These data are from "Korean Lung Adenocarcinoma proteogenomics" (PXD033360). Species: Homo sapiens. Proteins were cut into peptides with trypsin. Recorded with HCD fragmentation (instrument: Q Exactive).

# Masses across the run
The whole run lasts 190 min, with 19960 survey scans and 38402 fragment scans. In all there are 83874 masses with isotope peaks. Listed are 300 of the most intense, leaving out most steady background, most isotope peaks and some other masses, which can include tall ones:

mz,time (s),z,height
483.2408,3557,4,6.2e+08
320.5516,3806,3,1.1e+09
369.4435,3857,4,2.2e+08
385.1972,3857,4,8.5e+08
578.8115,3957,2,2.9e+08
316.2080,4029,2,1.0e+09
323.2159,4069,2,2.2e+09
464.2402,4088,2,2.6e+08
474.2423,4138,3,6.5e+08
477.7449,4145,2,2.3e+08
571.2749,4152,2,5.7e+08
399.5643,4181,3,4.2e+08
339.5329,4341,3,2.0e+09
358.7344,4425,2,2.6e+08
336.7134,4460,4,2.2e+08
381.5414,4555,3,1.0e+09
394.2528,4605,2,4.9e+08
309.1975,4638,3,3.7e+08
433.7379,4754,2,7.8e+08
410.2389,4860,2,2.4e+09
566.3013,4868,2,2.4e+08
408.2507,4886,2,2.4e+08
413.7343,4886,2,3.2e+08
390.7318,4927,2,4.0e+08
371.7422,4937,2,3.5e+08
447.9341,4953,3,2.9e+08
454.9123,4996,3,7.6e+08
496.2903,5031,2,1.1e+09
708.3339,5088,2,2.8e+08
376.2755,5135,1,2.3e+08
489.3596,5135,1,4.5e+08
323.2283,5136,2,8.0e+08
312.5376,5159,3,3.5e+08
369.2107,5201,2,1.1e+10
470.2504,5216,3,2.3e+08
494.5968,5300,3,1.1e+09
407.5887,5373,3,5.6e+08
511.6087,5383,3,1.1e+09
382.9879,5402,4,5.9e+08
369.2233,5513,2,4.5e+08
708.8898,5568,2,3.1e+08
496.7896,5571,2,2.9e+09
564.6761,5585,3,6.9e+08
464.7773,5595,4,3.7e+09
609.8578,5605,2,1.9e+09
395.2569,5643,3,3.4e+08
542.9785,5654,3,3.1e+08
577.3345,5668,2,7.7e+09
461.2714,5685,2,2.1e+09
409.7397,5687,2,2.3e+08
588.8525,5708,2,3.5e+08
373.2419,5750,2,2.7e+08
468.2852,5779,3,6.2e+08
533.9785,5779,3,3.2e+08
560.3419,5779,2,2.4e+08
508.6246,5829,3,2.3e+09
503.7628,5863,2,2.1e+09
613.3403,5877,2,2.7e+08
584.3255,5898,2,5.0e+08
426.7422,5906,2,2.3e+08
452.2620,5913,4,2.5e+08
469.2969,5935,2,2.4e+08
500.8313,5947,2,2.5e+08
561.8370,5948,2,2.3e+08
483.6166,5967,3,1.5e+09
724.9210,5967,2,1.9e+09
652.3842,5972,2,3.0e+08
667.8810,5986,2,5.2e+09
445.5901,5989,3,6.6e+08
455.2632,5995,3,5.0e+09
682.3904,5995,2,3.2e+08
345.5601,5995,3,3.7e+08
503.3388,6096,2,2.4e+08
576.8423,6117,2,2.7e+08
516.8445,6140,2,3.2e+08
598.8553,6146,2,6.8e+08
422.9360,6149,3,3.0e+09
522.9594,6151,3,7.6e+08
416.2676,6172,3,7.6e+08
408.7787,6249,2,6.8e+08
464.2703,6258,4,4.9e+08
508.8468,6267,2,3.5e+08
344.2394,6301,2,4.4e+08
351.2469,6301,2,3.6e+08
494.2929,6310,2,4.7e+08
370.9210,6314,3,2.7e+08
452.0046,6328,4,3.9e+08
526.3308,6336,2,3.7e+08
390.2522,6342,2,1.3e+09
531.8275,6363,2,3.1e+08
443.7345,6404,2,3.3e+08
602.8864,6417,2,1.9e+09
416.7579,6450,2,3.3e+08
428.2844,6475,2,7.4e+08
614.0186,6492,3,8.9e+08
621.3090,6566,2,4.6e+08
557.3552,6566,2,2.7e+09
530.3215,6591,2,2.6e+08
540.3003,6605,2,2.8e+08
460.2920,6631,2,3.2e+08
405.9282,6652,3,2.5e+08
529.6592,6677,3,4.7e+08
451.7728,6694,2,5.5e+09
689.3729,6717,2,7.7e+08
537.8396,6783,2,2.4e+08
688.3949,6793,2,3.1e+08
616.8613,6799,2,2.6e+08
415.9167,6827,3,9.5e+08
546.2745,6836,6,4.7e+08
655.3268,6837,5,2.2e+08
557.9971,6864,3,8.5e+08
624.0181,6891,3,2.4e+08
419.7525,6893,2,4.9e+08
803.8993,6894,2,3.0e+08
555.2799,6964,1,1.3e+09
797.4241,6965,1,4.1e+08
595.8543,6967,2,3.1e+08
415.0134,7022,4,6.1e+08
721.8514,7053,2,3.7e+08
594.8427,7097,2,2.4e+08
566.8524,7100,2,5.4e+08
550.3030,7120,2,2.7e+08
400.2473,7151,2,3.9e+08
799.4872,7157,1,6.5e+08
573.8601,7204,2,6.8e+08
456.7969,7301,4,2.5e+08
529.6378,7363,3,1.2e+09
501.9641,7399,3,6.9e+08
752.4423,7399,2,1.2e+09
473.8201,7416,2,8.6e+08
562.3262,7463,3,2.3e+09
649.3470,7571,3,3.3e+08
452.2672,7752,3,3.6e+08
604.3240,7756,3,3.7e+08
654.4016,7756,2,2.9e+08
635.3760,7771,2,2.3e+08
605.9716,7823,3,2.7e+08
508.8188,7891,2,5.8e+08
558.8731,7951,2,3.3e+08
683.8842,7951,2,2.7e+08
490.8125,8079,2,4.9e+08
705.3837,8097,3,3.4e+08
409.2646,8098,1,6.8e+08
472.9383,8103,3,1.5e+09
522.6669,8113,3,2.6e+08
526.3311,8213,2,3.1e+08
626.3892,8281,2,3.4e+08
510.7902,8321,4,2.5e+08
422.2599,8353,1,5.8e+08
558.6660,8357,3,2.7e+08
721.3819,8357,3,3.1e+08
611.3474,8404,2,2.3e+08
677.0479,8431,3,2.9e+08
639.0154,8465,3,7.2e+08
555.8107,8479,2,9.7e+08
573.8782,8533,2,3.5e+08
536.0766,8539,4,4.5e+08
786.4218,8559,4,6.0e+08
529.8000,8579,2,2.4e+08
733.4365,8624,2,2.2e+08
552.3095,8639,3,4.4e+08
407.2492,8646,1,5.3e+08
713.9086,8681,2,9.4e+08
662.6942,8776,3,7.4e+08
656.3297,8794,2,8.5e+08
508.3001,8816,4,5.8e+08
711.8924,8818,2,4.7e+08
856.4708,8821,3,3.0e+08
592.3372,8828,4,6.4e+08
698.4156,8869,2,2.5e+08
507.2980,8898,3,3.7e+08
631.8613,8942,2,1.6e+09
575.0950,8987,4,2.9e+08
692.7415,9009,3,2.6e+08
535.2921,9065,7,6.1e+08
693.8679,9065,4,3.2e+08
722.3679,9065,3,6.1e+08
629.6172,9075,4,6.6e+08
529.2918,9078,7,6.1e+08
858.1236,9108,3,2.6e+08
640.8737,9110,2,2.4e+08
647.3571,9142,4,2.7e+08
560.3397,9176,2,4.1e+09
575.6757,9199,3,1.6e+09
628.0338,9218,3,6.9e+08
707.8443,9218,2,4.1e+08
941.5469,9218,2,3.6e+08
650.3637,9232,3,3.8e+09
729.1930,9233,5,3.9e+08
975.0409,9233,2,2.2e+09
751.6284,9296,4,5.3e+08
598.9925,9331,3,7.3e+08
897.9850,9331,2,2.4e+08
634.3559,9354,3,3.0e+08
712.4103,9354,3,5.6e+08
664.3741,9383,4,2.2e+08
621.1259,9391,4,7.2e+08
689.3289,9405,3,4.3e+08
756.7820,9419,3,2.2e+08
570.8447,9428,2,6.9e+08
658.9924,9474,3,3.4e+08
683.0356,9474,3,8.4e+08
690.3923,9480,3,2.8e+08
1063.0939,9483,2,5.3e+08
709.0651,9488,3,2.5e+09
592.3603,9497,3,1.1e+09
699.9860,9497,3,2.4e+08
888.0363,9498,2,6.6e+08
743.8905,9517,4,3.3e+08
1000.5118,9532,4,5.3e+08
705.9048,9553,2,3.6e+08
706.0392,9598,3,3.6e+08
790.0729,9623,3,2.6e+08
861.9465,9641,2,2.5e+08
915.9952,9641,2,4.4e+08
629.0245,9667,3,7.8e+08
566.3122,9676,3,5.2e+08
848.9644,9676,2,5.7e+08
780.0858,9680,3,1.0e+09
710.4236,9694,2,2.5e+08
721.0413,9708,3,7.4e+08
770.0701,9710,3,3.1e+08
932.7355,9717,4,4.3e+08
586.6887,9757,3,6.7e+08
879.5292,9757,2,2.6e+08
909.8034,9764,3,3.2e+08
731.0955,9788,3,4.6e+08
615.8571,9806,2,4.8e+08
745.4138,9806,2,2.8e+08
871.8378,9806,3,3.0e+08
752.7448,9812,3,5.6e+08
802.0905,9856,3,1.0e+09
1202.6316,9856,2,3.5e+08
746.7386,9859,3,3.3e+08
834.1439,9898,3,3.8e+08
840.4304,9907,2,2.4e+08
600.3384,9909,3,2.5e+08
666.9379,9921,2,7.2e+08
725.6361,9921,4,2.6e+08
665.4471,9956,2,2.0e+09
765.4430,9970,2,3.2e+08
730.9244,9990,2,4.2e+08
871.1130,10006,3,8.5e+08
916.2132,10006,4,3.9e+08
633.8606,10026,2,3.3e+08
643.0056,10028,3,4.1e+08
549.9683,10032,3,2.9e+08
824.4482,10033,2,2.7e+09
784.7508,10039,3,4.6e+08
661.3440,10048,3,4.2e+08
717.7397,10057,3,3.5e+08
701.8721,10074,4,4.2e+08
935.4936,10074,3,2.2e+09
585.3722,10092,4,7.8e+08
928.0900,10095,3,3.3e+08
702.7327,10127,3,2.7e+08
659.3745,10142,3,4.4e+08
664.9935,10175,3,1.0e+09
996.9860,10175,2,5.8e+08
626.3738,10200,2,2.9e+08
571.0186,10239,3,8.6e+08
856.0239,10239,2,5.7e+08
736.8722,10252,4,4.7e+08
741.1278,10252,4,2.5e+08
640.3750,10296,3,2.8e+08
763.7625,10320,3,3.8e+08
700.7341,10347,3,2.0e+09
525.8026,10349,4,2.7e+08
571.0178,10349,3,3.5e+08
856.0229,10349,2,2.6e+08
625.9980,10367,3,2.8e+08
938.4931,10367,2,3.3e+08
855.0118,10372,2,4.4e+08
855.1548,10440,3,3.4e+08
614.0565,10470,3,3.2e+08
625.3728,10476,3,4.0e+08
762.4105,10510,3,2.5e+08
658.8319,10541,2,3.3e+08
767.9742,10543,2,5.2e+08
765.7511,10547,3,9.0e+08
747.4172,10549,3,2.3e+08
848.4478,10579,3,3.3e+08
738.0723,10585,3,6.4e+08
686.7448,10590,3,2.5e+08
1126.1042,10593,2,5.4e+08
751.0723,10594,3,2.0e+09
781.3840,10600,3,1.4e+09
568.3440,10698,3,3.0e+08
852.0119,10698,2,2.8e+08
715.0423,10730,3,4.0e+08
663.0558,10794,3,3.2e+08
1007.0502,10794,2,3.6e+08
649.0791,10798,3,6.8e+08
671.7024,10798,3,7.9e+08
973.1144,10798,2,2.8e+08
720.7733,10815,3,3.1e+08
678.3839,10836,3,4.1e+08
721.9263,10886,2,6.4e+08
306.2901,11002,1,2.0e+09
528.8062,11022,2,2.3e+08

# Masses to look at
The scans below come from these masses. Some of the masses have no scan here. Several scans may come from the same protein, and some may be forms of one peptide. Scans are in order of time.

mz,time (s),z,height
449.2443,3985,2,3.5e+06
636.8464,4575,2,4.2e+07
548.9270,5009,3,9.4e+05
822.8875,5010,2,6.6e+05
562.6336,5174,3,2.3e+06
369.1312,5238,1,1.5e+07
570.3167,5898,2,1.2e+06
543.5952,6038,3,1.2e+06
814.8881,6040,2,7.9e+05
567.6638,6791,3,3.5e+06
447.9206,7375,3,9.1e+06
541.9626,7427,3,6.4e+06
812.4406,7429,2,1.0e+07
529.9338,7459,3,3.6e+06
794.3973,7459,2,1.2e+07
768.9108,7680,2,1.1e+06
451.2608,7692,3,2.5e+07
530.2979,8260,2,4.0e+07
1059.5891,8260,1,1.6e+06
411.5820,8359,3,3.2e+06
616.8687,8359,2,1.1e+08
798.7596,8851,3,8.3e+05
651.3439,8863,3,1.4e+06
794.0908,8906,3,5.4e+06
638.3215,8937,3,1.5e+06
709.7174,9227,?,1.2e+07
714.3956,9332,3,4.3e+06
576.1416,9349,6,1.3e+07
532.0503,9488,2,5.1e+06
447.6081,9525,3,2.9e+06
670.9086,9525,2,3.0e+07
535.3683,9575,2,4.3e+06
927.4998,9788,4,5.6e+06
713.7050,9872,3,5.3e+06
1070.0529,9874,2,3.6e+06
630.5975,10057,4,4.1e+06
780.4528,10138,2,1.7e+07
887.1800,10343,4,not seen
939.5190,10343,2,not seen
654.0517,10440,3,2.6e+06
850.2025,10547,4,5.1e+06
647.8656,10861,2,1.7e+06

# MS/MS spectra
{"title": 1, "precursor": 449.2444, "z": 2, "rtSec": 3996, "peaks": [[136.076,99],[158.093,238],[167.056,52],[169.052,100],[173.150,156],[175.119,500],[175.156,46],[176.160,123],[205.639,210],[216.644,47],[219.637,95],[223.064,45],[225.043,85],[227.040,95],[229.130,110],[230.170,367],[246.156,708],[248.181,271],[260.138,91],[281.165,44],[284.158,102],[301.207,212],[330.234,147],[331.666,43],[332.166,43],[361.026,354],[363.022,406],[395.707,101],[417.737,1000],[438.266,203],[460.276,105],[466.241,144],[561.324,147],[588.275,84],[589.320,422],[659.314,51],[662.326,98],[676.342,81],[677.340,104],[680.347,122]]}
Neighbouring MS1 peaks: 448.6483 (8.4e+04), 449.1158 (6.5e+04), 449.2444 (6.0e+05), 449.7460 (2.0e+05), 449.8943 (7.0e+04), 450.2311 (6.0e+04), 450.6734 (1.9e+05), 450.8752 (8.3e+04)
Interpreted peaks: no assignments
Sequence: no reliable match

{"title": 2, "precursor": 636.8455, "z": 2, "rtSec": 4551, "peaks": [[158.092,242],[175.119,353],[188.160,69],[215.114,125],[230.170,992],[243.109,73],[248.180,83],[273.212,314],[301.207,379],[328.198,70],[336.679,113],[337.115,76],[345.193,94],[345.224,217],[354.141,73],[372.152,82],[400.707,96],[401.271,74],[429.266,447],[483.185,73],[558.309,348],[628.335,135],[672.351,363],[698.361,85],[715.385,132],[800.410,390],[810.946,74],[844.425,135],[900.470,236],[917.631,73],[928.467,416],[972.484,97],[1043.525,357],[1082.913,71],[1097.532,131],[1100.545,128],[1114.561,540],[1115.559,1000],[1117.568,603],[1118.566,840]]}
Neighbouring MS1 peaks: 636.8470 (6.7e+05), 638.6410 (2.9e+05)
Interpreted peaks:
mz,ion
175.119,y1 +R
345.224,y3 +IG
715.385,y6 +NQQ
844.425,y7 +E
972.484,y8 +Q
301.207,b1 +(+229.16)-A
429.266,b2 +Q
558.309,b3 +E
672.351,b4 +N
800.410,b5 +Q
928.467,b6 +Q
158.092,y1-NH3
215.114,y2-NH3
328.198,y3-NH3
698.361,y6-NH3
273.212,a1
401.271,a2
900.470,a6
628.335,prec-NH3++
243.109,int NQ
354.141,int QEN-H2O
372.152,int QEN
230.170,cleaved tag
Sequence: (+229.16)-AQENQQIGR [99%]

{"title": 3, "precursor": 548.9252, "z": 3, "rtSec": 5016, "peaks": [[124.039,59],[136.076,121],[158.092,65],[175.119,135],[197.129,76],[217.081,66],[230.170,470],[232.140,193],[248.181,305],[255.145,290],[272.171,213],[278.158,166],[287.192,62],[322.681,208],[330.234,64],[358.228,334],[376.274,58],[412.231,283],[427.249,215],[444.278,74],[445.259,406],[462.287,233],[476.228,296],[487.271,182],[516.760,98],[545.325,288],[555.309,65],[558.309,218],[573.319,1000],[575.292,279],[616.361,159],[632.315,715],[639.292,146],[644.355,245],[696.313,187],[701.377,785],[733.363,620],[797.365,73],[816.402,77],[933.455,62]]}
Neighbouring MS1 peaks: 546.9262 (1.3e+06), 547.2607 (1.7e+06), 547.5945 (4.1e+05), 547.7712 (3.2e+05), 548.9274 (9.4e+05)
Interpreted peaks:
mz,ion
175.119,y1 +R
272.171,y2 +P
476.228,y4 +GM(+15.99)
639.292,y5 +Y
696.313,y6 +G
797.365,y7 +T
287.192,b1 +(+229.16)-G
358.228,b2 +A
445.259,b3 +S
573.319,b4 +Q
644.355,b5 +A
701.377,b6 +G
158.092,y1-NH3
255.145,y2-NH3
412.231,y4-CH4SO
575.292,y5-CH4SO
632.315,y6-CH4SO
733.363,y7-CH4SO
427.249,b3-H2O
555.309,b4-H2O
330.234,a2
545.325,a4
616.361,a5
136.076,Imm-Y
230.170,cleaved tag
Sequence: (+229.16)-GASQAGM(+15.99)TGYGM(+15.99)PR [99%]

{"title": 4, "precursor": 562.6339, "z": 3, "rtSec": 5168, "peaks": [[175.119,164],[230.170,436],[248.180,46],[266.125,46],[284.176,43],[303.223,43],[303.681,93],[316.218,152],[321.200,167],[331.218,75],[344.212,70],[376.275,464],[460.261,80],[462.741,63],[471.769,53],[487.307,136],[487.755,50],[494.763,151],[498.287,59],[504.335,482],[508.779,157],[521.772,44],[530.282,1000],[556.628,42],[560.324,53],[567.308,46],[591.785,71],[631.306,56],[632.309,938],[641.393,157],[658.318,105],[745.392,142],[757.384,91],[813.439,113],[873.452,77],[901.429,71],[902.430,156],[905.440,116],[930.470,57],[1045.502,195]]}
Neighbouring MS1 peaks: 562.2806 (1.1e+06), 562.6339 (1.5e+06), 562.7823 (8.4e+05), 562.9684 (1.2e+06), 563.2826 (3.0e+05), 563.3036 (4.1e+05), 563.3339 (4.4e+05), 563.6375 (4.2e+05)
Interpreted peaks:
mz,ion
376.275,y1 +K(+229.16)
504.335,y2 +Q
641.393,y3 +H
321.200,y3++
813.439,y5 +GD
331.218,b1 +(+229.16)-T
460.261,b2 +E
632.309,b4 +GD
745.392,b5 +L
873.452,b6 +Q
930.470,b7 +G
1045.502,b8 +D
591.785,b9++ +H
487.307,y2-NH3
462.741,y6-NH3++
303.223,a1
556.628,prec-H2O+++
266.125,int HQ
230.170,cleaved tag
Sequence: (+229.16)-TEGDLQGDHQK(+229.16) [99%]

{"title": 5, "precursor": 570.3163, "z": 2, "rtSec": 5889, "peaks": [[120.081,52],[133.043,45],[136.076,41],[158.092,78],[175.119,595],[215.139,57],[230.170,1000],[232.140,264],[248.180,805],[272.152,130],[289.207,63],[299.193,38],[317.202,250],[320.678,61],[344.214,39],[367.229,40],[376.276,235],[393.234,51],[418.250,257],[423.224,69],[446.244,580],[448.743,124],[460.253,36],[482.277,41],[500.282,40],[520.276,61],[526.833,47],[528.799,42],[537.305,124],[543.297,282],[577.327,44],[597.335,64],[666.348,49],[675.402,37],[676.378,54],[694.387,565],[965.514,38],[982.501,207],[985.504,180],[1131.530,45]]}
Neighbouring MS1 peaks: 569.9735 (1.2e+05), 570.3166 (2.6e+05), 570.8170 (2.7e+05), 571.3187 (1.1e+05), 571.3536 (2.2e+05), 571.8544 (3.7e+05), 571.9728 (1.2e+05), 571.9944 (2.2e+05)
Interpreted peaks:
mz,ion
175.119,y1 +R
500.282,y4 +PLD
597.335,y5 +P
694.387,y6 +P
317.202,b1 +(+229.16)-S
446.244,b2 +E
543.297,b3 +P
965.514,b7
158.092,y1-NH3
482.277,y4-H2O
676.378,y6-H2O
289.207,a1
418.250,a2
423.224,int PPLD
520.276,int PPPLD
230.170,cleaved tag
Sequence: (+229.16)-SEPPPLDR [98%]

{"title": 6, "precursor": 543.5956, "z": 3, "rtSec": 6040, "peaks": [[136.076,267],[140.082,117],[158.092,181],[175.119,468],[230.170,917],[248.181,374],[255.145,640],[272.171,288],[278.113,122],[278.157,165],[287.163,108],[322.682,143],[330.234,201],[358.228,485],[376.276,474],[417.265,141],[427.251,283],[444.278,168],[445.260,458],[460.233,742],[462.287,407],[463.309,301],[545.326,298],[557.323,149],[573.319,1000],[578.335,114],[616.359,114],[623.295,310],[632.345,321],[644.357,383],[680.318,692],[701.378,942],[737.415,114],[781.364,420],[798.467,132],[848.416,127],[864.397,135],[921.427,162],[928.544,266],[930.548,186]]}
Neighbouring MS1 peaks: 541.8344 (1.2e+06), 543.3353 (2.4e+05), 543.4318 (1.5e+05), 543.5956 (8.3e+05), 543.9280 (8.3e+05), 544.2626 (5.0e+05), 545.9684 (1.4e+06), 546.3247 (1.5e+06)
Relative to scan 3, this peptide measures about 15.99 Da lighter. Shared peaks include that scan's b2, b3, b4, b5, b6, y1 and y2. Shifted by that mass: that scan's y4 to 460.233, y5 to 623.295, y6 to 680.318, y7 to 781.364.
Interpreted peaks:
mz,ion
175.119,y1 +R
272.171,y2 +P
460.233,y4 +GM
623.295,y5 +Y
680.318,y6 +G
781.364,y7 +T
358.228,b2 +(+229.16)-GA
445.260,b3 +S
573.319,b4 +Q
644.357,b5 +A
701.378,b6 +G
848.416,b7 +M(+15.99)
158.092,y1-NH3
255.145,y2-NH3
864.397,y8-CH4SO
921.427,y9-CH4SO
427.251,b3-H2O
330.234,a2
417.265,a3
545.326,a4
616.359,a5
278.113,int GYG
136.076,Imm-Y
230.170,cleaved tag
Sequence: (+229.16)-GASQAGM(+15.99)TGYGMPR [99%]

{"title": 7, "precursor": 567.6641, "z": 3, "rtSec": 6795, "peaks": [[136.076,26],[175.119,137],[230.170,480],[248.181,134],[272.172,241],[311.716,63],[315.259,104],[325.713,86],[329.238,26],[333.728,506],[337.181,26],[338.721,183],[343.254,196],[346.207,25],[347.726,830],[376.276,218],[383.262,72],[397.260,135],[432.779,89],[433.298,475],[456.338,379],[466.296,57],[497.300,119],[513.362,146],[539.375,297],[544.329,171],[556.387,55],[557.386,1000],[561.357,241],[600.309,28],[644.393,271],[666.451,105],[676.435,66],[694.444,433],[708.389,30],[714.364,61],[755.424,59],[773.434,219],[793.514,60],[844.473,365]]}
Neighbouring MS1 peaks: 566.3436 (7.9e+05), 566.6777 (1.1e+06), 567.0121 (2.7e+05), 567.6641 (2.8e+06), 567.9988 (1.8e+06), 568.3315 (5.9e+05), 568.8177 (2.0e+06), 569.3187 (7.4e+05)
Interpreted peaks:
mz,ion
376.276,y1 +K(+229.16)
433.298,y2 +G
561.357,y3 +Q
708.389,y4 +M(+15.99)
343.254,b1 +(+229.16)-I
456.338,b2 +L
557.386,b3 +T
694.444,b4 +H
347.726,b4++
793.514,b5 +V
397.260,b5++
432.779,b6++ +A
497.300,b7++ +E
544.329,y3-NH3
644.393,y4-CH4SO
773.434,y5-CH4SO
844.473,y6-CH4SO
539.375,b3-H2O
676.435,b4-H2O
338.721,b4-H2O++
315.259,a1
666.451,a4
230.170,cleaved tag
Sequence: (+229.16)-ILTHVAEM(+15.99)QGK(+229.16) [99%]

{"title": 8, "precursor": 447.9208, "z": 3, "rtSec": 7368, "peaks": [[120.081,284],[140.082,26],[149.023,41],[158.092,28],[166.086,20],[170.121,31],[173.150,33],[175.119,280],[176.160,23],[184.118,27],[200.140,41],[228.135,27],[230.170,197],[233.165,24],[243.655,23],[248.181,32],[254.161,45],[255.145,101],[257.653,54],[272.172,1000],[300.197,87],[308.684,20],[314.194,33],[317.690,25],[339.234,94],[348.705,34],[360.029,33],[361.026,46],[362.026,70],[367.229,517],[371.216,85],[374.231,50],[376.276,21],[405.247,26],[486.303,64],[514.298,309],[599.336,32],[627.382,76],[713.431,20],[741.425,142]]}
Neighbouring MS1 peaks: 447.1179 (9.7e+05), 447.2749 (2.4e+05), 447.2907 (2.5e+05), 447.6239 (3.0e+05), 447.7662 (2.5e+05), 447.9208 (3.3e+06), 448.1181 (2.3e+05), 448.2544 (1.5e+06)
Interpreted peaks:
mz,ion
175.119,y1 +R
272.172,y2 +P
367.229,b1 +(+229.16)-H
184.118,b1++
514.298,b2 +F
257.653,b2++
627.382,b3 +L
314.194,b3++
741.425,b4 +N
371.216,b4++
158.092,y1-NH3
254.161,y2-H2O
255.145,y2-NH3
339.234,a1
486.303,a2
713.431,a4
200.140,int LN-CO
228.135,int LN
120.081,Imm-F
230.170,cleaved tag
Sequence: (+229.16)-HFLNITDPR [99%]

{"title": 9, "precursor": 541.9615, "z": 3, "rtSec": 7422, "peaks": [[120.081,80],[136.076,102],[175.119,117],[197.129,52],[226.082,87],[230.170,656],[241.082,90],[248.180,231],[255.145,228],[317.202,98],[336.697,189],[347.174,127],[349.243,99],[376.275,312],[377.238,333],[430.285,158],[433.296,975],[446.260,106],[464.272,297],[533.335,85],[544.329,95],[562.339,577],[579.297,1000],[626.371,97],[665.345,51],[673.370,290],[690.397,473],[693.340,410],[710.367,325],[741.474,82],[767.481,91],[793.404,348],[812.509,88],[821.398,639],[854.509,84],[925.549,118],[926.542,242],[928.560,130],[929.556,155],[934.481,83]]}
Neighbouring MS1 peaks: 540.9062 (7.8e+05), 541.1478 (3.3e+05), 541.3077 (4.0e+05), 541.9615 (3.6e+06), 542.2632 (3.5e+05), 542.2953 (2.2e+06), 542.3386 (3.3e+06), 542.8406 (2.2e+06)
Interpreted peaks:
mz,ion
376.275,y1 +K(+229.16)
433.296,y2 +G
562.339,y3 +E
690.397,y4 +Q
377.238,b1 +(+229.16)-F
464.272,b2 +S
579.297,b3 +D
693.340,b4 +N
821.398,b5 +Q
934.481,b6 +L
544.329,y3-H2O
673.370,y4-NH3
336.697,y4-H2O++
446.260,b2-H2O
349.243,a1
665.345,a4
793.404,a5
120.081,Imm-F
230.170,cleaved tag
Sequence: (+229.16)-FSDNQLQEGK(+229.16) [99%]

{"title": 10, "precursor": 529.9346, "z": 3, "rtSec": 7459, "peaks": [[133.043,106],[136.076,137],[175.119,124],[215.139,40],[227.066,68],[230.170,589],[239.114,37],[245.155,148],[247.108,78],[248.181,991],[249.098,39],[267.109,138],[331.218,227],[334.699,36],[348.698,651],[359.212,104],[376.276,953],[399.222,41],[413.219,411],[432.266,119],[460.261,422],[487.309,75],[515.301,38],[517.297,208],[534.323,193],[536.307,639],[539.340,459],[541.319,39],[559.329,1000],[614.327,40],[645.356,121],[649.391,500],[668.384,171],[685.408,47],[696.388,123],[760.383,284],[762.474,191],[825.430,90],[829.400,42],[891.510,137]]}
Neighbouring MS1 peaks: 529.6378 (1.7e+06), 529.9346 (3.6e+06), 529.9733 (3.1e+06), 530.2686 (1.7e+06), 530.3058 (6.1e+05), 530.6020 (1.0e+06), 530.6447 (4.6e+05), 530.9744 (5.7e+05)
Interpreted peaks:
mz,ion
376.276,y1 +K(+229.16)
539.340,y2 +Y
668.384,y3 +E
331.218,b1 +(+229.16)-T
517.297,b2 +W
645.356,b3 +Q
760.383,b4 +D
133.043,Imm-C(cam)
136.076,Imm-Y
230.170,cleaved tag
Sequence: (+229.16)-TWQDC(+57.02)EYK(+229.16) [99%]

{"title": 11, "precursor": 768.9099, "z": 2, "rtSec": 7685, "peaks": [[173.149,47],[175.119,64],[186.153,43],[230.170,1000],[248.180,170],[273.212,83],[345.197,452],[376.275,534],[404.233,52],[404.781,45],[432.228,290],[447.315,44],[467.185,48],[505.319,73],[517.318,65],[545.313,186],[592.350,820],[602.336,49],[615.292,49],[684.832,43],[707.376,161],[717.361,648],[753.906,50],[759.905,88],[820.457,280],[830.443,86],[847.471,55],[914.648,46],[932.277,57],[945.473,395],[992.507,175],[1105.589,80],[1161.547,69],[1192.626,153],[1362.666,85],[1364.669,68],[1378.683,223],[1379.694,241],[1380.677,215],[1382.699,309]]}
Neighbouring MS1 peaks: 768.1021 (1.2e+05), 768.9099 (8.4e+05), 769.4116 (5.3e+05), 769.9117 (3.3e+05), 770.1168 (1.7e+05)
Interpreted peaks:
mz,ion
376.275,y1 +K(+229.16)
505.319,y2 +E
592.350,y3 +S
707.376,y4 +D
820.457,y5 +I
992.507,y7 +GD
1105.589,y8 +L
1192.626,y9 +S
345.197,b1 +(+229.16)-D
432.228,b2 +S
545.313,b3 +L
602.336,b4 +G
717.361,b5 +D
830.443,b6 +I
945.473,b7 +D
1161.547,b9 +SE
404.233,a2
517.318,a3
759.905,prec-H2O++
230.170,cleaved tag
Sequence: (+229.16)-DSLGDIDSEK(+229.16) [99%]

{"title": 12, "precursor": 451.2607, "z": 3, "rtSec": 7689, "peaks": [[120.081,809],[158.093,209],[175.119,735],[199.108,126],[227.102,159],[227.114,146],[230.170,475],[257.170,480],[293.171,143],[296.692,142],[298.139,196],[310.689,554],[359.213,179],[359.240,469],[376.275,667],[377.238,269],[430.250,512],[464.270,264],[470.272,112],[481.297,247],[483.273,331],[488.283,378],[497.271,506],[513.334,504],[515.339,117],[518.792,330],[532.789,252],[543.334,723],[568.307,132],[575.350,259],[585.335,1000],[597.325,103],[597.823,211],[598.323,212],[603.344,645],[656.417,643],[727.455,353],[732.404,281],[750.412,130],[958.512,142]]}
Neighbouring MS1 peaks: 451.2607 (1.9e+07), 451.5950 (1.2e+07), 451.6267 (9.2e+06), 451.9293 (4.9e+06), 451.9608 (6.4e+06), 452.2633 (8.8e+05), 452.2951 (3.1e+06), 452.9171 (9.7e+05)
Interpreted peaks:
mz,ion
175.119,y1 +R
359.240,y3 +AL
488.283,y4 +E
585.335,y5 +P
293.171,y5++
732.404,y6 +F
377.238,b1 +(+229.16)-F
464.270,b2 +S
310.689,b3++ +R
497.271,b6++ +FPE
532.789,b7++ +A
158.093,y1-NH3
470.272,y4-H2O
568.307,y5-NH3
958.512,y8-NH3
603.344,b3-NH3
750.412,b4-NH3
199.108,int PE-CO
227.102,int PE
298.139,int PEA
120.081,Imm-F
230.170,cleaved tag
Sequence: (+229.16)-FSRFPEALR [99%]

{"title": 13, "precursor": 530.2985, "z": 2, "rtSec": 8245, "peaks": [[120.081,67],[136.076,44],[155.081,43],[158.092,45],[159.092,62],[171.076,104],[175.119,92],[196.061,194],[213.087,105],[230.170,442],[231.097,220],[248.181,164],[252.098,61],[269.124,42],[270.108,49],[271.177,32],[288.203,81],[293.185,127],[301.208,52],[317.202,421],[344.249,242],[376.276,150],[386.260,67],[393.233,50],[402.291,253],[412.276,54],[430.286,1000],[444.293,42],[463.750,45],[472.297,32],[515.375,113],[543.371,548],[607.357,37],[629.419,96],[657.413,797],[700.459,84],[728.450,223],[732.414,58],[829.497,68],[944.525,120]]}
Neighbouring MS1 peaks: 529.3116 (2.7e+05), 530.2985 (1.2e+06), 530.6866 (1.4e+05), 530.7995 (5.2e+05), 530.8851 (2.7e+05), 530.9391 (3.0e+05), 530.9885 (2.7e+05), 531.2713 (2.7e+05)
Interpreted peaks:
mz,ion
231.097,y2 +DP
317.202,b1 +(+229.16)-S
430.286,b2 +I
543.371,b3 +I
657.413,b4 +N
728.450,b5 +A
829.497,b6 +T
944.525,b7 +D
213.087,y2-H2O
412.276,b2-H2O
402.291,a2
515.375,a3
629.419,a4
700.459,a5
230.170,cleaved tag
Sequence: (+229.16)-SIINATDP [99%]

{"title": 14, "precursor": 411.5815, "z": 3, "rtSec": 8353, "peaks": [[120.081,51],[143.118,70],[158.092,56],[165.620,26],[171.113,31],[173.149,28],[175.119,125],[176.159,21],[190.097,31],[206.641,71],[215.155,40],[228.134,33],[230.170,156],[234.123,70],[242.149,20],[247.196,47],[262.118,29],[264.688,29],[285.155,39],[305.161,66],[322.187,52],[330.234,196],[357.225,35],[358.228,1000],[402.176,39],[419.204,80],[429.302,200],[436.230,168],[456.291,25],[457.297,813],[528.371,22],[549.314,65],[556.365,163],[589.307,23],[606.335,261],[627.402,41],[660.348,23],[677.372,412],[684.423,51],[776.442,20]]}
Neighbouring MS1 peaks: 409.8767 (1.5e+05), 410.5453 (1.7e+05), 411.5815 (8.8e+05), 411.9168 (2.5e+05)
Interpreted peaks:
mz,ion
175.119,y1 +R
322.187,y2 +F
436.230,y3 +N
549.314,y4 +L
606.335,y5 +G
677.372,y6 +A
776.442,y7 +V
358.228,b1 +(+229.16)-Q
457.297,b2 +V
556.365,b3 +V
627.402,b4 +A
684.423,b5 +G
158.092,y1-NH3
305.161,y2-NH3
419.204,y3-NH3
589.307,y5-NH3
660.348,y6-NH3
330.234,a1
429.302,a2
528.371,a3
143.118,int VA-CO
171.113,int VA
228.134,int LN
234.123,int NF-CO
242.149,int AGL
262.118,int NF
285.155,int GLN
120.081,Imm-F
230.170,cleaved tag
Sequence: (+229.16)-QVVAGLNFR [99%]

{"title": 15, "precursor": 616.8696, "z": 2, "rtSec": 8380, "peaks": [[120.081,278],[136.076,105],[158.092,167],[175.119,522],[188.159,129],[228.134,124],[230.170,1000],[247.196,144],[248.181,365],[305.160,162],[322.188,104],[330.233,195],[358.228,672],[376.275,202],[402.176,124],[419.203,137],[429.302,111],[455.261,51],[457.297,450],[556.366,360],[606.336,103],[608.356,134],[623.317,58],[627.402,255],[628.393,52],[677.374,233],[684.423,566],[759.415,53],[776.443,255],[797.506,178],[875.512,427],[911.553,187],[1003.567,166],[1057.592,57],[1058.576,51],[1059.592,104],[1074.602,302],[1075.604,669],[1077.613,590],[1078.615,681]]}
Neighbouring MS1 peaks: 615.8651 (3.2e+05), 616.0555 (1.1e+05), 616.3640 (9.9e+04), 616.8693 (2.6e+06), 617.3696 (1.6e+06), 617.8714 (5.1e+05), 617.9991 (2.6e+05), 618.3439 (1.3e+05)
Same neutral mass as scan 14, at another charge and at about the same time. Recurring here: that scan's b3, b4, b5, y1, y2, y5, y6 and y7.
Interpreted peaks:
mz,ion
175.119,y1 +R
322.188,y2 +F
606.336,y5 +GLN
677.374,y6 +A
776.443,y7 +V
875.512,y8 +V
358.228,b1 +(+229.16)-Q
457.297,b2 +V
556.366,b3 +V
627.402,b4 +A
684.423,b5 +G
797.506,b6 +L
911.553,b7 +N
158.092,y1-NH3
305.160,y2-NH3
419.203,y3-NH3
759.415,y7-NH3
330.233,a1
429.302,a2
608.356,prec-NH3++
228.134,int LN
120.081,Imm-F
230.170,cleaved tag
Sequence: (+229.16)-QVVAGLNFR [99%]

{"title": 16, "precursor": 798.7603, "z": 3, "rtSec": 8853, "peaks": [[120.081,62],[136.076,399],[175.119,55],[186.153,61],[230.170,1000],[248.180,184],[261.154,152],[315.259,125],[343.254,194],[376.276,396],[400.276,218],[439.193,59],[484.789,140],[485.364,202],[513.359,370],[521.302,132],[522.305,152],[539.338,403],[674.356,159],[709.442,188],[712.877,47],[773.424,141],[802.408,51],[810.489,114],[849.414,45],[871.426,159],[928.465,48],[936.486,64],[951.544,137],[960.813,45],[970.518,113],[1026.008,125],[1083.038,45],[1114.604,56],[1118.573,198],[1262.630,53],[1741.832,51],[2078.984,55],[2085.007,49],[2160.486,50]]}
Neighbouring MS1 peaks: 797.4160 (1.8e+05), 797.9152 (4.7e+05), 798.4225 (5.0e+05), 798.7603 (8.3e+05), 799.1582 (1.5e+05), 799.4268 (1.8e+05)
Interpreted peaks:
mz,ion
376.276,y1 +K(+229.16)
539.338,y2 +Y
709.442,y4 +GI
810.489,y5 +T
970.518,y6 +C(+57.02)
1262.630,y8 +YE
1026.008,y15++
343.254,b1 +(+229.16)-L
400.276,b2 +G
513.359,b3 +L
484.789,b7++
1741.832,b13
871.426,b13++
951.544,b7-NH3
1114.604,b8-NH3
315.259,a1
485.364,a3
136.076,Imm-Y
230.170,cleaved tag
Sequence: (+229.16)-LGLPSRDYYEC(+57.02)TGIYK(+229.16) isolated at M+1 [99%]

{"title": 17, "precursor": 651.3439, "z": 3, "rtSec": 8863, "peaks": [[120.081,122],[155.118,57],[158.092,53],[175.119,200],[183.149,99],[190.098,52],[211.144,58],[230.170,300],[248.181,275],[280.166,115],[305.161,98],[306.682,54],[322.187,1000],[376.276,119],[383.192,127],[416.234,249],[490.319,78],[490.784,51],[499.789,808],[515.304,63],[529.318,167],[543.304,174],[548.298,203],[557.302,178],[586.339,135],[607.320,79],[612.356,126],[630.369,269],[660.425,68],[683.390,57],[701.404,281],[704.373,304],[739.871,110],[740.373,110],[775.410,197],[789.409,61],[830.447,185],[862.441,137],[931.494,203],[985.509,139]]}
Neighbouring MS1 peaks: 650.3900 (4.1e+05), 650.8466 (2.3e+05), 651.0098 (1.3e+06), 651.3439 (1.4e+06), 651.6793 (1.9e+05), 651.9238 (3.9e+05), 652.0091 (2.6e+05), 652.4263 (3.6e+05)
Interpreted peaks:
mz,ion
175.119,y1 +R
322.187,y2 +F
607.320,y5 +LGD
704.373,y6 +P
775.410,y7 +A
862.441,y8 +S
416.234,b2 +(+229.16)-AD
529.318,b3 +L
630.369,b4 +T
701.404,b5 +A
830.447,b6 +E
158.092,y1-NH3
305.161,y2-NH3
612.356,b4-H2O
683.390,b5-H2O
183.149,int PL-CO
211.144,int PL
383.192,int PLGD
120.081,Imm-F
230.170,cleaved tag
Sequence: (+229.16)-ADLTAEM(+15.99)ISAPLGDFR [90%]

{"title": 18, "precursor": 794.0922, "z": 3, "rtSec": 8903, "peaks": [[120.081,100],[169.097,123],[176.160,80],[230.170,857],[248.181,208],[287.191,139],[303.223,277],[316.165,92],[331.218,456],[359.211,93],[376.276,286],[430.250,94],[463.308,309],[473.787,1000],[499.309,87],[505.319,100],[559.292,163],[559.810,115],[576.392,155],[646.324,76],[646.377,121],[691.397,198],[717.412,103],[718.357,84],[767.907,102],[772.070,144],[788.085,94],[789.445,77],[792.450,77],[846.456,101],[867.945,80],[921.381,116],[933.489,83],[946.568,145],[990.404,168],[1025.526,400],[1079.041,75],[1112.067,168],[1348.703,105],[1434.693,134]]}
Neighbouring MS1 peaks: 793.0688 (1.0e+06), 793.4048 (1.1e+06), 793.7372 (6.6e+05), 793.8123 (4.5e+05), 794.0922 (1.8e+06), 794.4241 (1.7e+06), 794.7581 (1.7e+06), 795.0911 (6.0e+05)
Interpreted peaks:
mz,ion
376.276,y1 +K(+229.16)
505.319,y2 +E
691.397,y3 +W
946.568,y5 +VR
473.787,y5++
559.810,y7++ +GD
1348.703,y9 +TE
767.907,y11++ +SV
867.945,y13++ +AE
1025.526,y16++ +PAF
331.218,b1 +(+229.16)-T
499.309,b3 +PA
646.377,b4 +F
717.412,b5 +A
846.456,b6 +E
933.489,b7 +S
1434.693,b12
303.223,a1
788.085,prec-H2O+++
169.097,int PA
316.165,int PAF
120.081,Imm-F
230.170,cleaved tag
Sequence: (+229.16)-TPAFAESVTEGDVRWEK(+229.16) [99%]

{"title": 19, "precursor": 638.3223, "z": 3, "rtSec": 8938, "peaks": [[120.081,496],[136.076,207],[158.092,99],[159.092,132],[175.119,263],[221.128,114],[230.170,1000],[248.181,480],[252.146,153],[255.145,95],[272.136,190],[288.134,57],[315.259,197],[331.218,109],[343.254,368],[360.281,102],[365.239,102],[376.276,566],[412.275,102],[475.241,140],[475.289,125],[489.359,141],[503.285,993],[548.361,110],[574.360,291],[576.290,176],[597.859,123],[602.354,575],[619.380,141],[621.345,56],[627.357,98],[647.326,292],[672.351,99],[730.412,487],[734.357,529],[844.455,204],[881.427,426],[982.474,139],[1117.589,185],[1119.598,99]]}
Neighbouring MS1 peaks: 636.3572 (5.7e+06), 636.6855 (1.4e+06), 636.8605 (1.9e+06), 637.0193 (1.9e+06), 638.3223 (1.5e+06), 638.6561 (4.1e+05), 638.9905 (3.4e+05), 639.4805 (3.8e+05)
Interpreted peaks:
mz,ion
175.119,y1 +R
475.241,y3 +WN
576.290,y4 +T
647.326,y5 +A
734.357,y6 +S
881.427,y7 +F
982.474,y8 +T
343.254,b1 +(+229.16)-I
503.285,b2 +C(+57.02)
602.354,b3 +V
730.412,b4 +Q
844.455,b5 +N
158.092,y1-NH3
272.136,y2-NH3
315.259,a1
475.289,a2
574.360,a3
288.134,int TW
120.081,Imm-F
159.092,Imm-W
230.170,cleaved tag
Sequence: (+229.16)-IC(+57.02)VQNSTFSATWNR [99%]

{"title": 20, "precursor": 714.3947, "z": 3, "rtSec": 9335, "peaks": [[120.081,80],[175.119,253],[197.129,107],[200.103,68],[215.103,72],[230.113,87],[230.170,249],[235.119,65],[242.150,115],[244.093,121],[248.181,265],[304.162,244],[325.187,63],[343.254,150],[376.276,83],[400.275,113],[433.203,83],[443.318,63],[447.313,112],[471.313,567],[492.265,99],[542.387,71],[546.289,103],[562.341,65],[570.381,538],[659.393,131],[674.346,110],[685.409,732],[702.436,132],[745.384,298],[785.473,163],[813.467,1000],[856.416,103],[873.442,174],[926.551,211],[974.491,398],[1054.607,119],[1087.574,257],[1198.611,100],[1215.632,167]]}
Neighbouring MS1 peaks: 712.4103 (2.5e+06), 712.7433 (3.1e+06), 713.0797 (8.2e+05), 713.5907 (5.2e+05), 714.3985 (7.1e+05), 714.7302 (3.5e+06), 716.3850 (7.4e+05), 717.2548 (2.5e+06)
Interpreted peaks:
mz,ion
175.119,y1 +R
304.162,y2 +E
433.203,y3 +E
546.289,y4 +L
674.346,y5 +Q
745.384,y6 +A
873.442,y7 +Q
974.491,y8 +T
1087.574,y9 +L
1215.632,y10 +Q
343.254,b1 +(+229.16)-I
400.275,b2 +G
471.313,b3 +A
570.381,b4 +V
685.409,b5 +D
813.467,b6 +Q
926.551,b7 +I
1054.607,b8 +Q
856.416,y7-NH3
1198.611,y10-NH3
443.318,a3
542.387,a4
785.473,a6
200.103,int QA
215.103,int VD
230.113,int TQ
242.150,int QI
244.093,int DQ
230.170,cleaved tag
Sequence: (+229.16)-IGAVDQIQLTQAQLEER [99%]

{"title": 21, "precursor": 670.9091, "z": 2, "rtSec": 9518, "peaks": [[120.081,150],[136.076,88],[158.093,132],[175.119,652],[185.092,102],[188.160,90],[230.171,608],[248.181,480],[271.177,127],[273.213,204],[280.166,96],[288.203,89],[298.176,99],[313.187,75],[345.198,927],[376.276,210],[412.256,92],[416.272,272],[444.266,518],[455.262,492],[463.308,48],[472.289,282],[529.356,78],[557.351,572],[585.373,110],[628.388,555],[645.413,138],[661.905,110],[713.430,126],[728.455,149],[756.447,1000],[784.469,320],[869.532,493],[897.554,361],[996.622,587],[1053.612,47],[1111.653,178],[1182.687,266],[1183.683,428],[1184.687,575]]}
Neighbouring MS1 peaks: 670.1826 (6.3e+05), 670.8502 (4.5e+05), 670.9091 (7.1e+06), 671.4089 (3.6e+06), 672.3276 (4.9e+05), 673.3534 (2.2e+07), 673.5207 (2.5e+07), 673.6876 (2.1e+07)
Interpreted peaks:
mz,ion
175.119,y1 +R
288.203,y2 +L
472.289,y4 +PS
585.373,y5 +L
713.430,y6 +Q
784.469,y7 +A
897.554,y8 +L
996.622,y9 +V
345.198,b1 +(+229.16)-D
444.266,b2 +V
557.351,b3 +L
628.388,b4 +A
756.447,b5 +Q
869.532,b6 +L
1053.612,b8 +PS
158.093,y1-NH3
271.177,y2-NH3
455.262,y4-NH3
416.272,a2
529.356,a3
728.455,a5
661.905,prec-H2O++
185.092,int PS
280.166,int LPS-H2O
298.176,int LPS
313.187,int LAQ
412.256,int VLAQ
230.171,cleaved tag
Sequence: (+229.16)-DVLAQLPSLR [99%]

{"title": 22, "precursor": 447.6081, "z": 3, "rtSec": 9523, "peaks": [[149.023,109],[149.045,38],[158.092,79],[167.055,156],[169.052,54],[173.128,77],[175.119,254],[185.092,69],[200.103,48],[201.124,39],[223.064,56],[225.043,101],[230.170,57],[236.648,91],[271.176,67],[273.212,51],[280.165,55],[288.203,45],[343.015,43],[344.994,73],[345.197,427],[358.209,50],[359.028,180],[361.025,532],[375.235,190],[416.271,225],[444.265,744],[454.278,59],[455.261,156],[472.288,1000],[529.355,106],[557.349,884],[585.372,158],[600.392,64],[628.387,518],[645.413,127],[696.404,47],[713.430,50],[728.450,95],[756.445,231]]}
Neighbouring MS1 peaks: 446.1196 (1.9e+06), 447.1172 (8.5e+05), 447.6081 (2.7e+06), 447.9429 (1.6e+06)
The same neutral mass as scan 21, in a different charge state and at about the same time. Shared peaks include scan 21's b3, b4, b5, y1, y2, y4, y5 and y6.
Interpreted peaks:
mz,ion
175.119,y1 +R
288.203,y2 +L
375.235,y3 +S
472.288,y4 +P
236.648,y4++
585.372,y5 +L
713.430,y6 +Q
345.197,b1 +(+229.16)-D
444.265,b2 +V
557.349,b3 +L
628.387,b4 +A
756.445,b5 +Q
158.092,y1-NH3
271.176,y2-NH3
358.209,y3-NH3
454.278,y4-H2O
455.261,y4-NH3
696.404,y6-NH3
416.271,a2
529.355,a3
600.392,a4
728.450,a5
173.128,int SL-CO
185.092,int PS
200.103,int AQ
201.124,int SL
230.170,cleaved tag
Sequence: (+229.16)-DVLAQLPSLR [99%]

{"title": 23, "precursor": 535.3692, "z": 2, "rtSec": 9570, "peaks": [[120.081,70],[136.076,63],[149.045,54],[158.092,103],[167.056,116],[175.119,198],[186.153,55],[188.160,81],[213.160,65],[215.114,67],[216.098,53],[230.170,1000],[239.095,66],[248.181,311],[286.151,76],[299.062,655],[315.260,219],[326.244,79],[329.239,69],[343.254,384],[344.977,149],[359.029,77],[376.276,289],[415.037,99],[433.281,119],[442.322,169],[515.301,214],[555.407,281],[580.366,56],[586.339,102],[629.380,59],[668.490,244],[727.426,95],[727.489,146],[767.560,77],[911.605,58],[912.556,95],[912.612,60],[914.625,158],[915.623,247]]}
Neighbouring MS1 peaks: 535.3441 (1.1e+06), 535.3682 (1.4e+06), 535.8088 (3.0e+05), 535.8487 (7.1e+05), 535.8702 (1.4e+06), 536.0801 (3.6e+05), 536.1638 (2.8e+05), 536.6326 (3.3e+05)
Interpreted peaks:
mz,ion
175.119,y1 +R
329.239,b1 +(+229.16)-V
442.322,b2 +I
555.407,b3 +I
668.490,b4 +L
767.560,b5 +V
158.092,y1-NH3
215.114,y2-NH3
286.151,y3-NH3
230.170,cleaved tag
Sequence: (+229.16)-VIILVAGR [95%]

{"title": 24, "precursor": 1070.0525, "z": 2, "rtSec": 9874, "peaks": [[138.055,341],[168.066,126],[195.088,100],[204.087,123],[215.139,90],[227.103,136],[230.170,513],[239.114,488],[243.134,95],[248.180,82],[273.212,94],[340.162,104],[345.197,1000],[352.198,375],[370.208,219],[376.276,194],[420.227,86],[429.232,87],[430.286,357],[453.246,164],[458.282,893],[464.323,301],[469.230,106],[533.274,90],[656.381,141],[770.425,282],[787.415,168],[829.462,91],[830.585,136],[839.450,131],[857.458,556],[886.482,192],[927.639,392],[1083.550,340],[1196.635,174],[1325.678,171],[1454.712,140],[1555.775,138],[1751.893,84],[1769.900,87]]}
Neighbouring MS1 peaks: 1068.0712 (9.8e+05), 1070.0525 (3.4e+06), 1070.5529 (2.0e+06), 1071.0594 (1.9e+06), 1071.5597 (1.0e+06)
Interpreted peaks:
mz,ion
370.208,y3 +HTI
345.197,b1 +(+229.16)-D
458.282,b2 +I
656.381,b4 +PT
770.425,b5 +N
857.458,b6 +S
1083.550,b8 +PE
1196.635,b9 +L
1325.678,b10 +E
1454.712,b11 +E
1555.775,b12 +T
1769.900,b14 +LT
215.139,y2-H2O
352.198,y3-H2O
453.246,y4-H2O
839.450,b6-H2O
1751.893,b14-H2O
430.286,a2
829.462,a6
227.103,int PE
239.114,int TH
243.134,int EL
340.162,int THT
469.230,int PELE
230.170,cleaved tag
Sequence: (+229.16)-DIPTNSPELEETLTHTI [99%]

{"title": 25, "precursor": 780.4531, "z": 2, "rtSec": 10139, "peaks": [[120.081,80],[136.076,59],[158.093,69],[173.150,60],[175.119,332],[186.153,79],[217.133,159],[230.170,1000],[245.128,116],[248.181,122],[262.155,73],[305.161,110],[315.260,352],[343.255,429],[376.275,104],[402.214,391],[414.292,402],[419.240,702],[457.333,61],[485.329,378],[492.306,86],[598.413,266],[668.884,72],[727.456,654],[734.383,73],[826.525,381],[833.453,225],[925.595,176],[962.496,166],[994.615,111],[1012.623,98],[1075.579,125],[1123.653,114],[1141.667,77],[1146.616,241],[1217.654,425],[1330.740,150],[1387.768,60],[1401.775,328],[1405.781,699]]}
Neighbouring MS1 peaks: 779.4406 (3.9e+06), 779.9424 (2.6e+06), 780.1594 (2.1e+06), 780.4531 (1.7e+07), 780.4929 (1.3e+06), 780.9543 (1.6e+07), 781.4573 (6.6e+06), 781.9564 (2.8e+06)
Interpreted peaks:
mz,ion
175.119,y1 +R
419.240,y3 +PF
734.383,y6 +VSE
833.453,y7 +V
962.496,y8 +E
1075.579,y9 +L
1146.616,y10 +A
1217.654,y11 +A
343.255,b1 +(+229.16)-L
414.292,b2 +A
485.329,b3 +A
598.413,b4 +L
727.456,b5 +E
826.525,b6 +V
925.595,b7 +V
1012.623,b8 +S
1141.667,b9 +E
158.093,y1-NH3
305.161,y2-NH3
402.214,y3-NH3
994.615,b8-H2O
1123.653,b9-H2O
315.260,a1
457.333,a3
217.133,int PF-CO
245.128,int PF
120.081,Imm-F
230.170,cleaved tag
Sequence: (+229.16)-LAALEVVSEPFR [99%]

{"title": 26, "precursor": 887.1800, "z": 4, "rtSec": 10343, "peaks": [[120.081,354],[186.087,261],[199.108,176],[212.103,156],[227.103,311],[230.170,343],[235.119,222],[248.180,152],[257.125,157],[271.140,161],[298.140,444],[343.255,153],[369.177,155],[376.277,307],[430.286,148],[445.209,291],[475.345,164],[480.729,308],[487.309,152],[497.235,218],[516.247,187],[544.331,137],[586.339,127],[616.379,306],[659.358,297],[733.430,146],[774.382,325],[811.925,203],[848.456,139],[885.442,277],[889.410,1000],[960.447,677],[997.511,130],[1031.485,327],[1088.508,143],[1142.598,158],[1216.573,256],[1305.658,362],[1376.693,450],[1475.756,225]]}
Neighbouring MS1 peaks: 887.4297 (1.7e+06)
Interpreted peaks:
mz,ion
616.379,y6
343.255,b1 +(+229.16)-L
430.286,b2 +S
487.309,b3 +G
544.331,b4 +G
659.358,b5 +D
774.382,b6 +D
889.410,b7 +D
960.447,b8 +A
1031.485,b9 +A
1088.508,b10 +G
1216.573,b11 +Q
1142.598,y10-CH4SO
1305.658,y11-CH4SO
1376.693,y12-CH4SO
186.087,int GQ
199.108,int PE-CO
227.103,int PE
257.125,int AGQ
271.140,int AAQ
298.140,int PEA
369.177,int PEAA
445.209,int FPEA
497.235,int PEAAQ
516.247,int WELS
120.081,Imm-F
230.170,cleaved tag
Sequence: (+229.16)-LSGGDDDAAGQFFPEAAQVAYQM(+15.99)WELSAVAR [90%]

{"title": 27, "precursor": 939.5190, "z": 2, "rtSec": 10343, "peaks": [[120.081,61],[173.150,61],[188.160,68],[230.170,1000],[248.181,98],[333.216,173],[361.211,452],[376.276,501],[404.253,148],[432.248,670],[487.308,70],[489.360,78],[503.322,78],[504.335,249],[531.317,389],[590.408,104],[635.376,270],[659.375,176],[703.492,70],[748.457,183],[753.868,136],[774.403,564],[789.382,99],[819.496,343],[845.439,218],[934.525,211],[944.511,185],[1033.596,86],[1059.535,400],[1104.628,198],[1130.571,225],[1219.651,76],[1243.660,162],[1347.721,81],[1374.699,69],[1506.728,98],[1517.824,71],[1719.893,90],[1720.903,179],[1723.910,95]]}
Interpreted peaks:
mz,ion
376.276,y1 +K(+229.16)
504.335,y2 +Q
635.376,y3 +M
748.457,y4 +L
819.496,y5 +A
934.525,y6 +D
1033.596,y7 +V
1104.628,y8 +A
1219.651,y9 +D
1347.721,y10 +Q
1517.824,y12 +AV
361.211,b1 +(+229.16)-M
432.248,b2 +A
531.317,b3 +V
659.375,b4 +Q
774.403,b5 +D
845.439,b6 +A
944.511,b7 +V
1059.535,b8 +D
1130.571,b9 +A
1243.660,b10 +L
1374.699,b11 +M
487.308,y2-NH3
333.216,a1
404.253,a2
503.322,a3
230.170,cleaved tag
Sequence: (+229.16)-MAVQDAVDALMQK(+229.16) [99%]

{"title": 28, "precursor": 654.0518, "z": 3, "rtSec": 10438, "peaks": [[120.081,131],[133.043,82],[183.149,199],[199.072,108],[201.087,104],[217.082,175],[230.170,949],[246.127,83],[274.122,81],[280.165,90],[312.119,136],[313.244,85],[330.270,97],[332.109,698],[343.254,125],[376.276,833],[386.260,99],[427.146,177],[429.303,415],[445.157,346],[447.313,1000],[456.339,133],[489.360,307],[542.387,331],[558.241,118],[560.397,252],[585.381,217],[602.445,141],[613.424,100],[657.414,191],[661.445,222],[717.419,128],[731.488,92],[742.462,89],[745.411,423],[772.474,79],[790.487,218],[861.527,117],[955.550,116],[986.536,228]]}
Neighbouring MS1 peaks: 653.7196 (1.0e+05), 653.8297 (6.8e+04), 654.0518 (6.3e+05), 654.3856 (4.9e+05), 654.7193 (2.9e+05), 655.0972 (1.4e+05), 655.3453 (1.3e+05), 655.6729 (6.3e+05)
Interpreted peaks:
mz,ion
376.276,y1 +K(+229.16)
447.313,y2 +A
560.397,y3 +L
661.445,y4 +T
790.487,y5 +E
861.527,y6 +A
201.087,b2 +(+42.01)-AS
445.157,b4 +ED
558.241,b5 +I
986.536,b7 +AK(+229.16)
429.303,y2-H2O
542.387,y3-H2O
772.474,y5-H2O
312.119,b3-H2O
427.146,b4-H2O
199.072,int SE-H2O
217.082,int SE
332.109,int SED
613.424,int AK(+229.16)LA
657.414,int DIAK(+229.16)
230.170,cleaved tag
Sequence: (+42.01)-ASEDIAK(+229.16)LAETLAK(+229.16) [99%]

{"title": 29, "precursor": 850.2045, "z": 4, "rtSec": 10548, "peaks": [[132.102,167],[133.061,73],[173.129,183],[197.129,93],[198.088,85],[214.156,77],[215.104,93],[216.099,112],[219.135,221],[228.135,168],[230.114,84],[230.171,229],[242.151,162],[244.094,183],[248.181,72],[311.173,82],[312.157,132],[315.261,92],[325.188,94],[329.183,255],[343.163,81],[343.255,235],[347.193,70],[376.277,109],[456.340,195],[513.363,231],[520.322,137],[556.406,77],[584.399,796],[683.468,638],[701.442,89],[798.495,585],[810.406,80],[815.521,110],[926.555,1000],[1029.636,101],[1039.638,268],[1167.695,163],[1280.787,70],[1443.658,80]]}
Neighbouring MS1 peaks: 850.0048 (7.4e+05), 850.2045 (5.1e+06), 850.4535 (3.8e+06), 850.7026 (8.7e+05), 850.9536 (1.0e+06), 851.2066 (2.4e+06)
Interpreted peaks:
mz,ion
132.102,y1 +I
219.135,y2 +S
347.193,y3 +Q
343.255,b1 +(+229.16)-I
456.340,b2 +I
513.363,b3 +G
584.399,b4 +A
683.468,b5 +V
798.495,b6 +D
926.555,b7 +Q
1039.638,b8 +I
1167.695,b9 +Q
1280.787,b10 +L
329.183,y3-H2O
315.261,a1
556.406,a4
198.088,int QS-H2O
214.156,int QI-CO
215.104,int VD
216.099,int QS
228.135,int VQ
230.114,int TQ
242.151,int QI
244.094,int DQ
343.163,int VDQ
230.171,cleaved tag
Sequence: (+229.16)-IIGAVDQIQLTQAQLEERQAEMEGAVQSI [90%]

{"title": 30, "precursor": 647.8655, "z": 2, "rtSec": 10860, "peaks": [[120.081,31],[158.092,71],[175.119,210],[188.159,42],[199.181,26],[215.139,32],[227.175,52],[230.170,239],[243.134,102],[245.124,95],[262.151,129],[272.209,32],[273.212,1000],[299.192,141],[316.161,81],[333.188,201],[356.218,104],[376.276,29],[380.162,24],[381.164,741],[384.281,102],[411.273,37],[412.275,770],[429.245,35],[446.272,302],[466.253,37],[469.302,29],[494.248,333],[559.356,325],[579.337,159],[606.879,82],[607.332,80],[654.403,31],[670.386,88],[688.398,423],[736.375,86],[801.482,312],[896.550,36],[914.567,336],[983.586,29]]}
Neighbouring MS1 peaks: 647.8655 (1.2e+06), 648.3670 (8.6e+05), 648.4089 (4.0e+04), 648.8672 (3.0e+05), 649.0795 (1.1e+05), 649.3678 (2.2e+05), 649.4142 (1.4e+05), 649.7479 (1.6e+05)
Interpreted peaks:
mz,ion
175.119,y1 +R
262.151,y2 +S
333.188,y3 +A
446.272,y4 +L
559.356,y5 +I
688.398,y6 +E
801.482,y7 +I
914.567,y8 +L
381.164,b1 +(+229.16)-C(+47.98)
494.248,b2 +L
607.332,b3 +I
736.375,b4 +E
158.092,y1-NH3
245.124,y2-NH3
316.161,y3-NH3
429.245,y4-NH3
670.386,y6-H2O
896.550,y8-H2O
466.253,a2
579.337,a3
199.181,int LI-CO
215.139,int IE-CO
227.175,int LI
243.134,int IE
356.218,int LIE
469.302,int LIEI
230.170,cleaved tag
Sequence: (+229.16)-C(+47.98)LIEILASR [90%]

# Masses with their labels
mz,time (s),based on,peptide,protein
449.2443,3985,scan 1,unassigned,-
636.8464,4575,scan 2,(+229.16)-AQENQQIGR,DDHD2
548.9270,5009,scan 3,(+229.16)-GASQAGM(+15.99)TGYGM(+15.99)PR,TAGLN2 (or a close relative)
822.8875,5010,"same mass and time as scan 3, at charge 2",(+229.16)-GASQAGM(+15.99)TGYGM(+15.99)PR,TAGLN2 (or a close relative)
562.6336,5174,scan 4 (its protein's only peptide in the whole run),(+229.16)-TEGDLQGDHQK(+229.16),NDUFAF1 (rests on one peptide)
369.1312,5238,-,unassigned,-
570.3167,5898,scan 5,(+229.16)-SEPPPLDR,MRPL37
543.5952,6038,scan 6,(+229.16)-GASQAGM(+15.99)TGYGMPR,TAGLN2 (or a close relative)
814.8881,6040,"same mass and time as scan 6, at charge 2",(+229.16)-GASQAGM(+15.99)TGYGMPR,TAGLN2 (or a close relative)
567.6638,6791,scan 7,(+229.16)-ILTHVAEM(+15.99)QGK(+229.16),SUN2
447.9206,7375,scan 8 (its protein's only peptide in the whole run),(+229.16)-HFLNITDPR,SFXN2 (rests on one peptide)
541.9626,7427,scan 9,(+229.16)-FSDNQLQEGK(+229.16),TAGLN2
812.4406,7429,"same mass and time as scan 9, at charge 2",(+229.16)-FSDNQLQEGK(+229.16),TAGLN2
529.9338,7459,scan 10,(+229.16)-TWQDC(+57.02)EYK(+229.16),KNG1
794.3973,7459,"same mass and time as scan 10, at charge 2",(+229.16)-TWQDC(+57.02)EYK(+229.16),KNG1
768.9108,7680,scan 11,(+229.16)-DSLGDIDSEK(+229.16),DDHD2
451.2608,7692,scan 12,(+229.16)-FSRFPEALR,PSMD2
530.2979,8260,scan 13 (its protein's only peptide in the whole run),(+229.16)-SIINATDP,TIMP3 (rests on one peptide)
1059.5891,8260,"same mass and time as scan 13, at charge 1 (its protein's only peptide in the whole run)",(+229.16)-SIINATDP,TIMP3 (rests on one peptide)
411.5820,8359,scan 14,(+229.16)-QVVAGLNFR,KNG1
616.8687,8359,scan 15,(+229.16)-QVVAGLNFR,KNG1
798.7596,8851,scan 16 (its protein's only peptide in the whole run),(+229.16)-LGLPSRDYYEC(+57.02)TGIYK(+229.16) isolated at M+1,MME (rests on one peptide)
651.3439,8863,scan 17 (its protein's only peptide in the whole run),(+229.16)-ADLTAEM(+15.99)ISAPLGDFR,CDC42EP4 (rests on one peptide)
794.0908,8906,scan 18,(+229.16)-TPAFAESVTEGDVRWEK(+229.16),DLST
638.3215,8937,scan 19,(+229.16)-IC(+57.02)VQNSTFSATWNR,MRPL37
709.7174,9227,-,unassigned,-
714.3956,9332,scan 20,(+229.16)-IGAVDQIQLTQAQLEER,CAVIN1
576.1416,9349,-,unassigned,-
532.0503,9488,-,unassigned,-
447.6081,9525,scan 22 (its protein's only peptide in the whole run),(+229.16)-DVLAQLPSLR,TPBG (rests on one peptide)
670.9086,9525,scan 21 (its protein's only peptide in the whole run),(+229.16)-DVLAQLPSLR,TPBG (rests on one peptide)
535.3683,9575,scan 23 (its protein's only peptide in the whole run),(+229.16)-VIILVAGR,APH1A (rests on one peptide)
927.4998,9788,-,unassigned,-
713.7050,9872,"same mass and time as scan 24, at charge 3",(+229.16)-DIPTNSPELEETLTHTI,KNG1
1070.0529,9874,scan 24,(+229.16)-DIPTNSPELEETLTHTI,KNG1
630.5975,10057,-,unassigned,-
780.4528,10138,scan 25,(+229.16)-LAALEVVSEPFR,PSMD2
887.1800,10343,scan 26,(+229.16)-LSGGDDDAAGQFFPEAAQVAYQM(+15.99)WELSAVAR,ANXA6
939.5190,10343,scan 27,(+229.16)-MAVQDAVDALMQK(+229.16),RANGAP1
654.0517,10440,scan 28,(+42.01)-ASEDIAK(+229.16)LAETLAK(+229.16),RANGAP1
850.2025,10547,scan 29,(+229.16)-IIGAVDQIQLTQAQLEERQAEMEGAVQSI,CAVIN1
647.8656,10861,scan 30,(+229.16)-C(+47.98)LIEILASR,ANXA6 (or a close relative)

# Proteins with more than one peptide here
- Scans 2 and 11: 2 peptides of Triacylglycerol hydrolase DDHD2 (DDHD2, O94830). These scans cover residues 256-264 and 366-375 of its 711 residues.
- Scans 3, 6 and 9: 2 peptides of Transgelin-2 (TAGLN2, P37802). These scans cover residues 162-171 and 183-196 of its 199 residues. 1 of the peptides could also come from a close relative.
- Scans 5 and 19: 2 peptides of Large ribosomal subunit protein mL37 (MRPL37, Q9BZE1). These scans cover residues 41-48 and 202-215 of its 423 residues.
- Scans 10, 14, 15 and 24: 3 peptides of Kininogen-1 (KNG1, P01042). These scans cover residues 90-97, 188-196 and 270-286 of its 644 residues.
- Scans 12 and 25: 2 peptides of 26S proteasome non-ATPase regulatory subunit 2 (PSMD2, Q13200). These scans cover residues 259-267 and 577-588 of its 908 residues.
- Scans 20 and 29: 2 peptides of Caveolae-associated protein 1 (CAVIN1, Q6NZI2). These scans cover residues 61-89 of its 390 residues.
- Scans 26 and 30: 2 peptides of Annexin A6 (ANXA6, P08133). These scans cover residues 114-122 and 320-350 of its 673 residues. 1 of the peptides could also come from a close relative.
- Scans 27 and 28: 2 peptides of Ran GTPase-activating protein 1 (RANGAP1, P46060). These scans cover residues 2-15 and 488-500 of its 587 residues.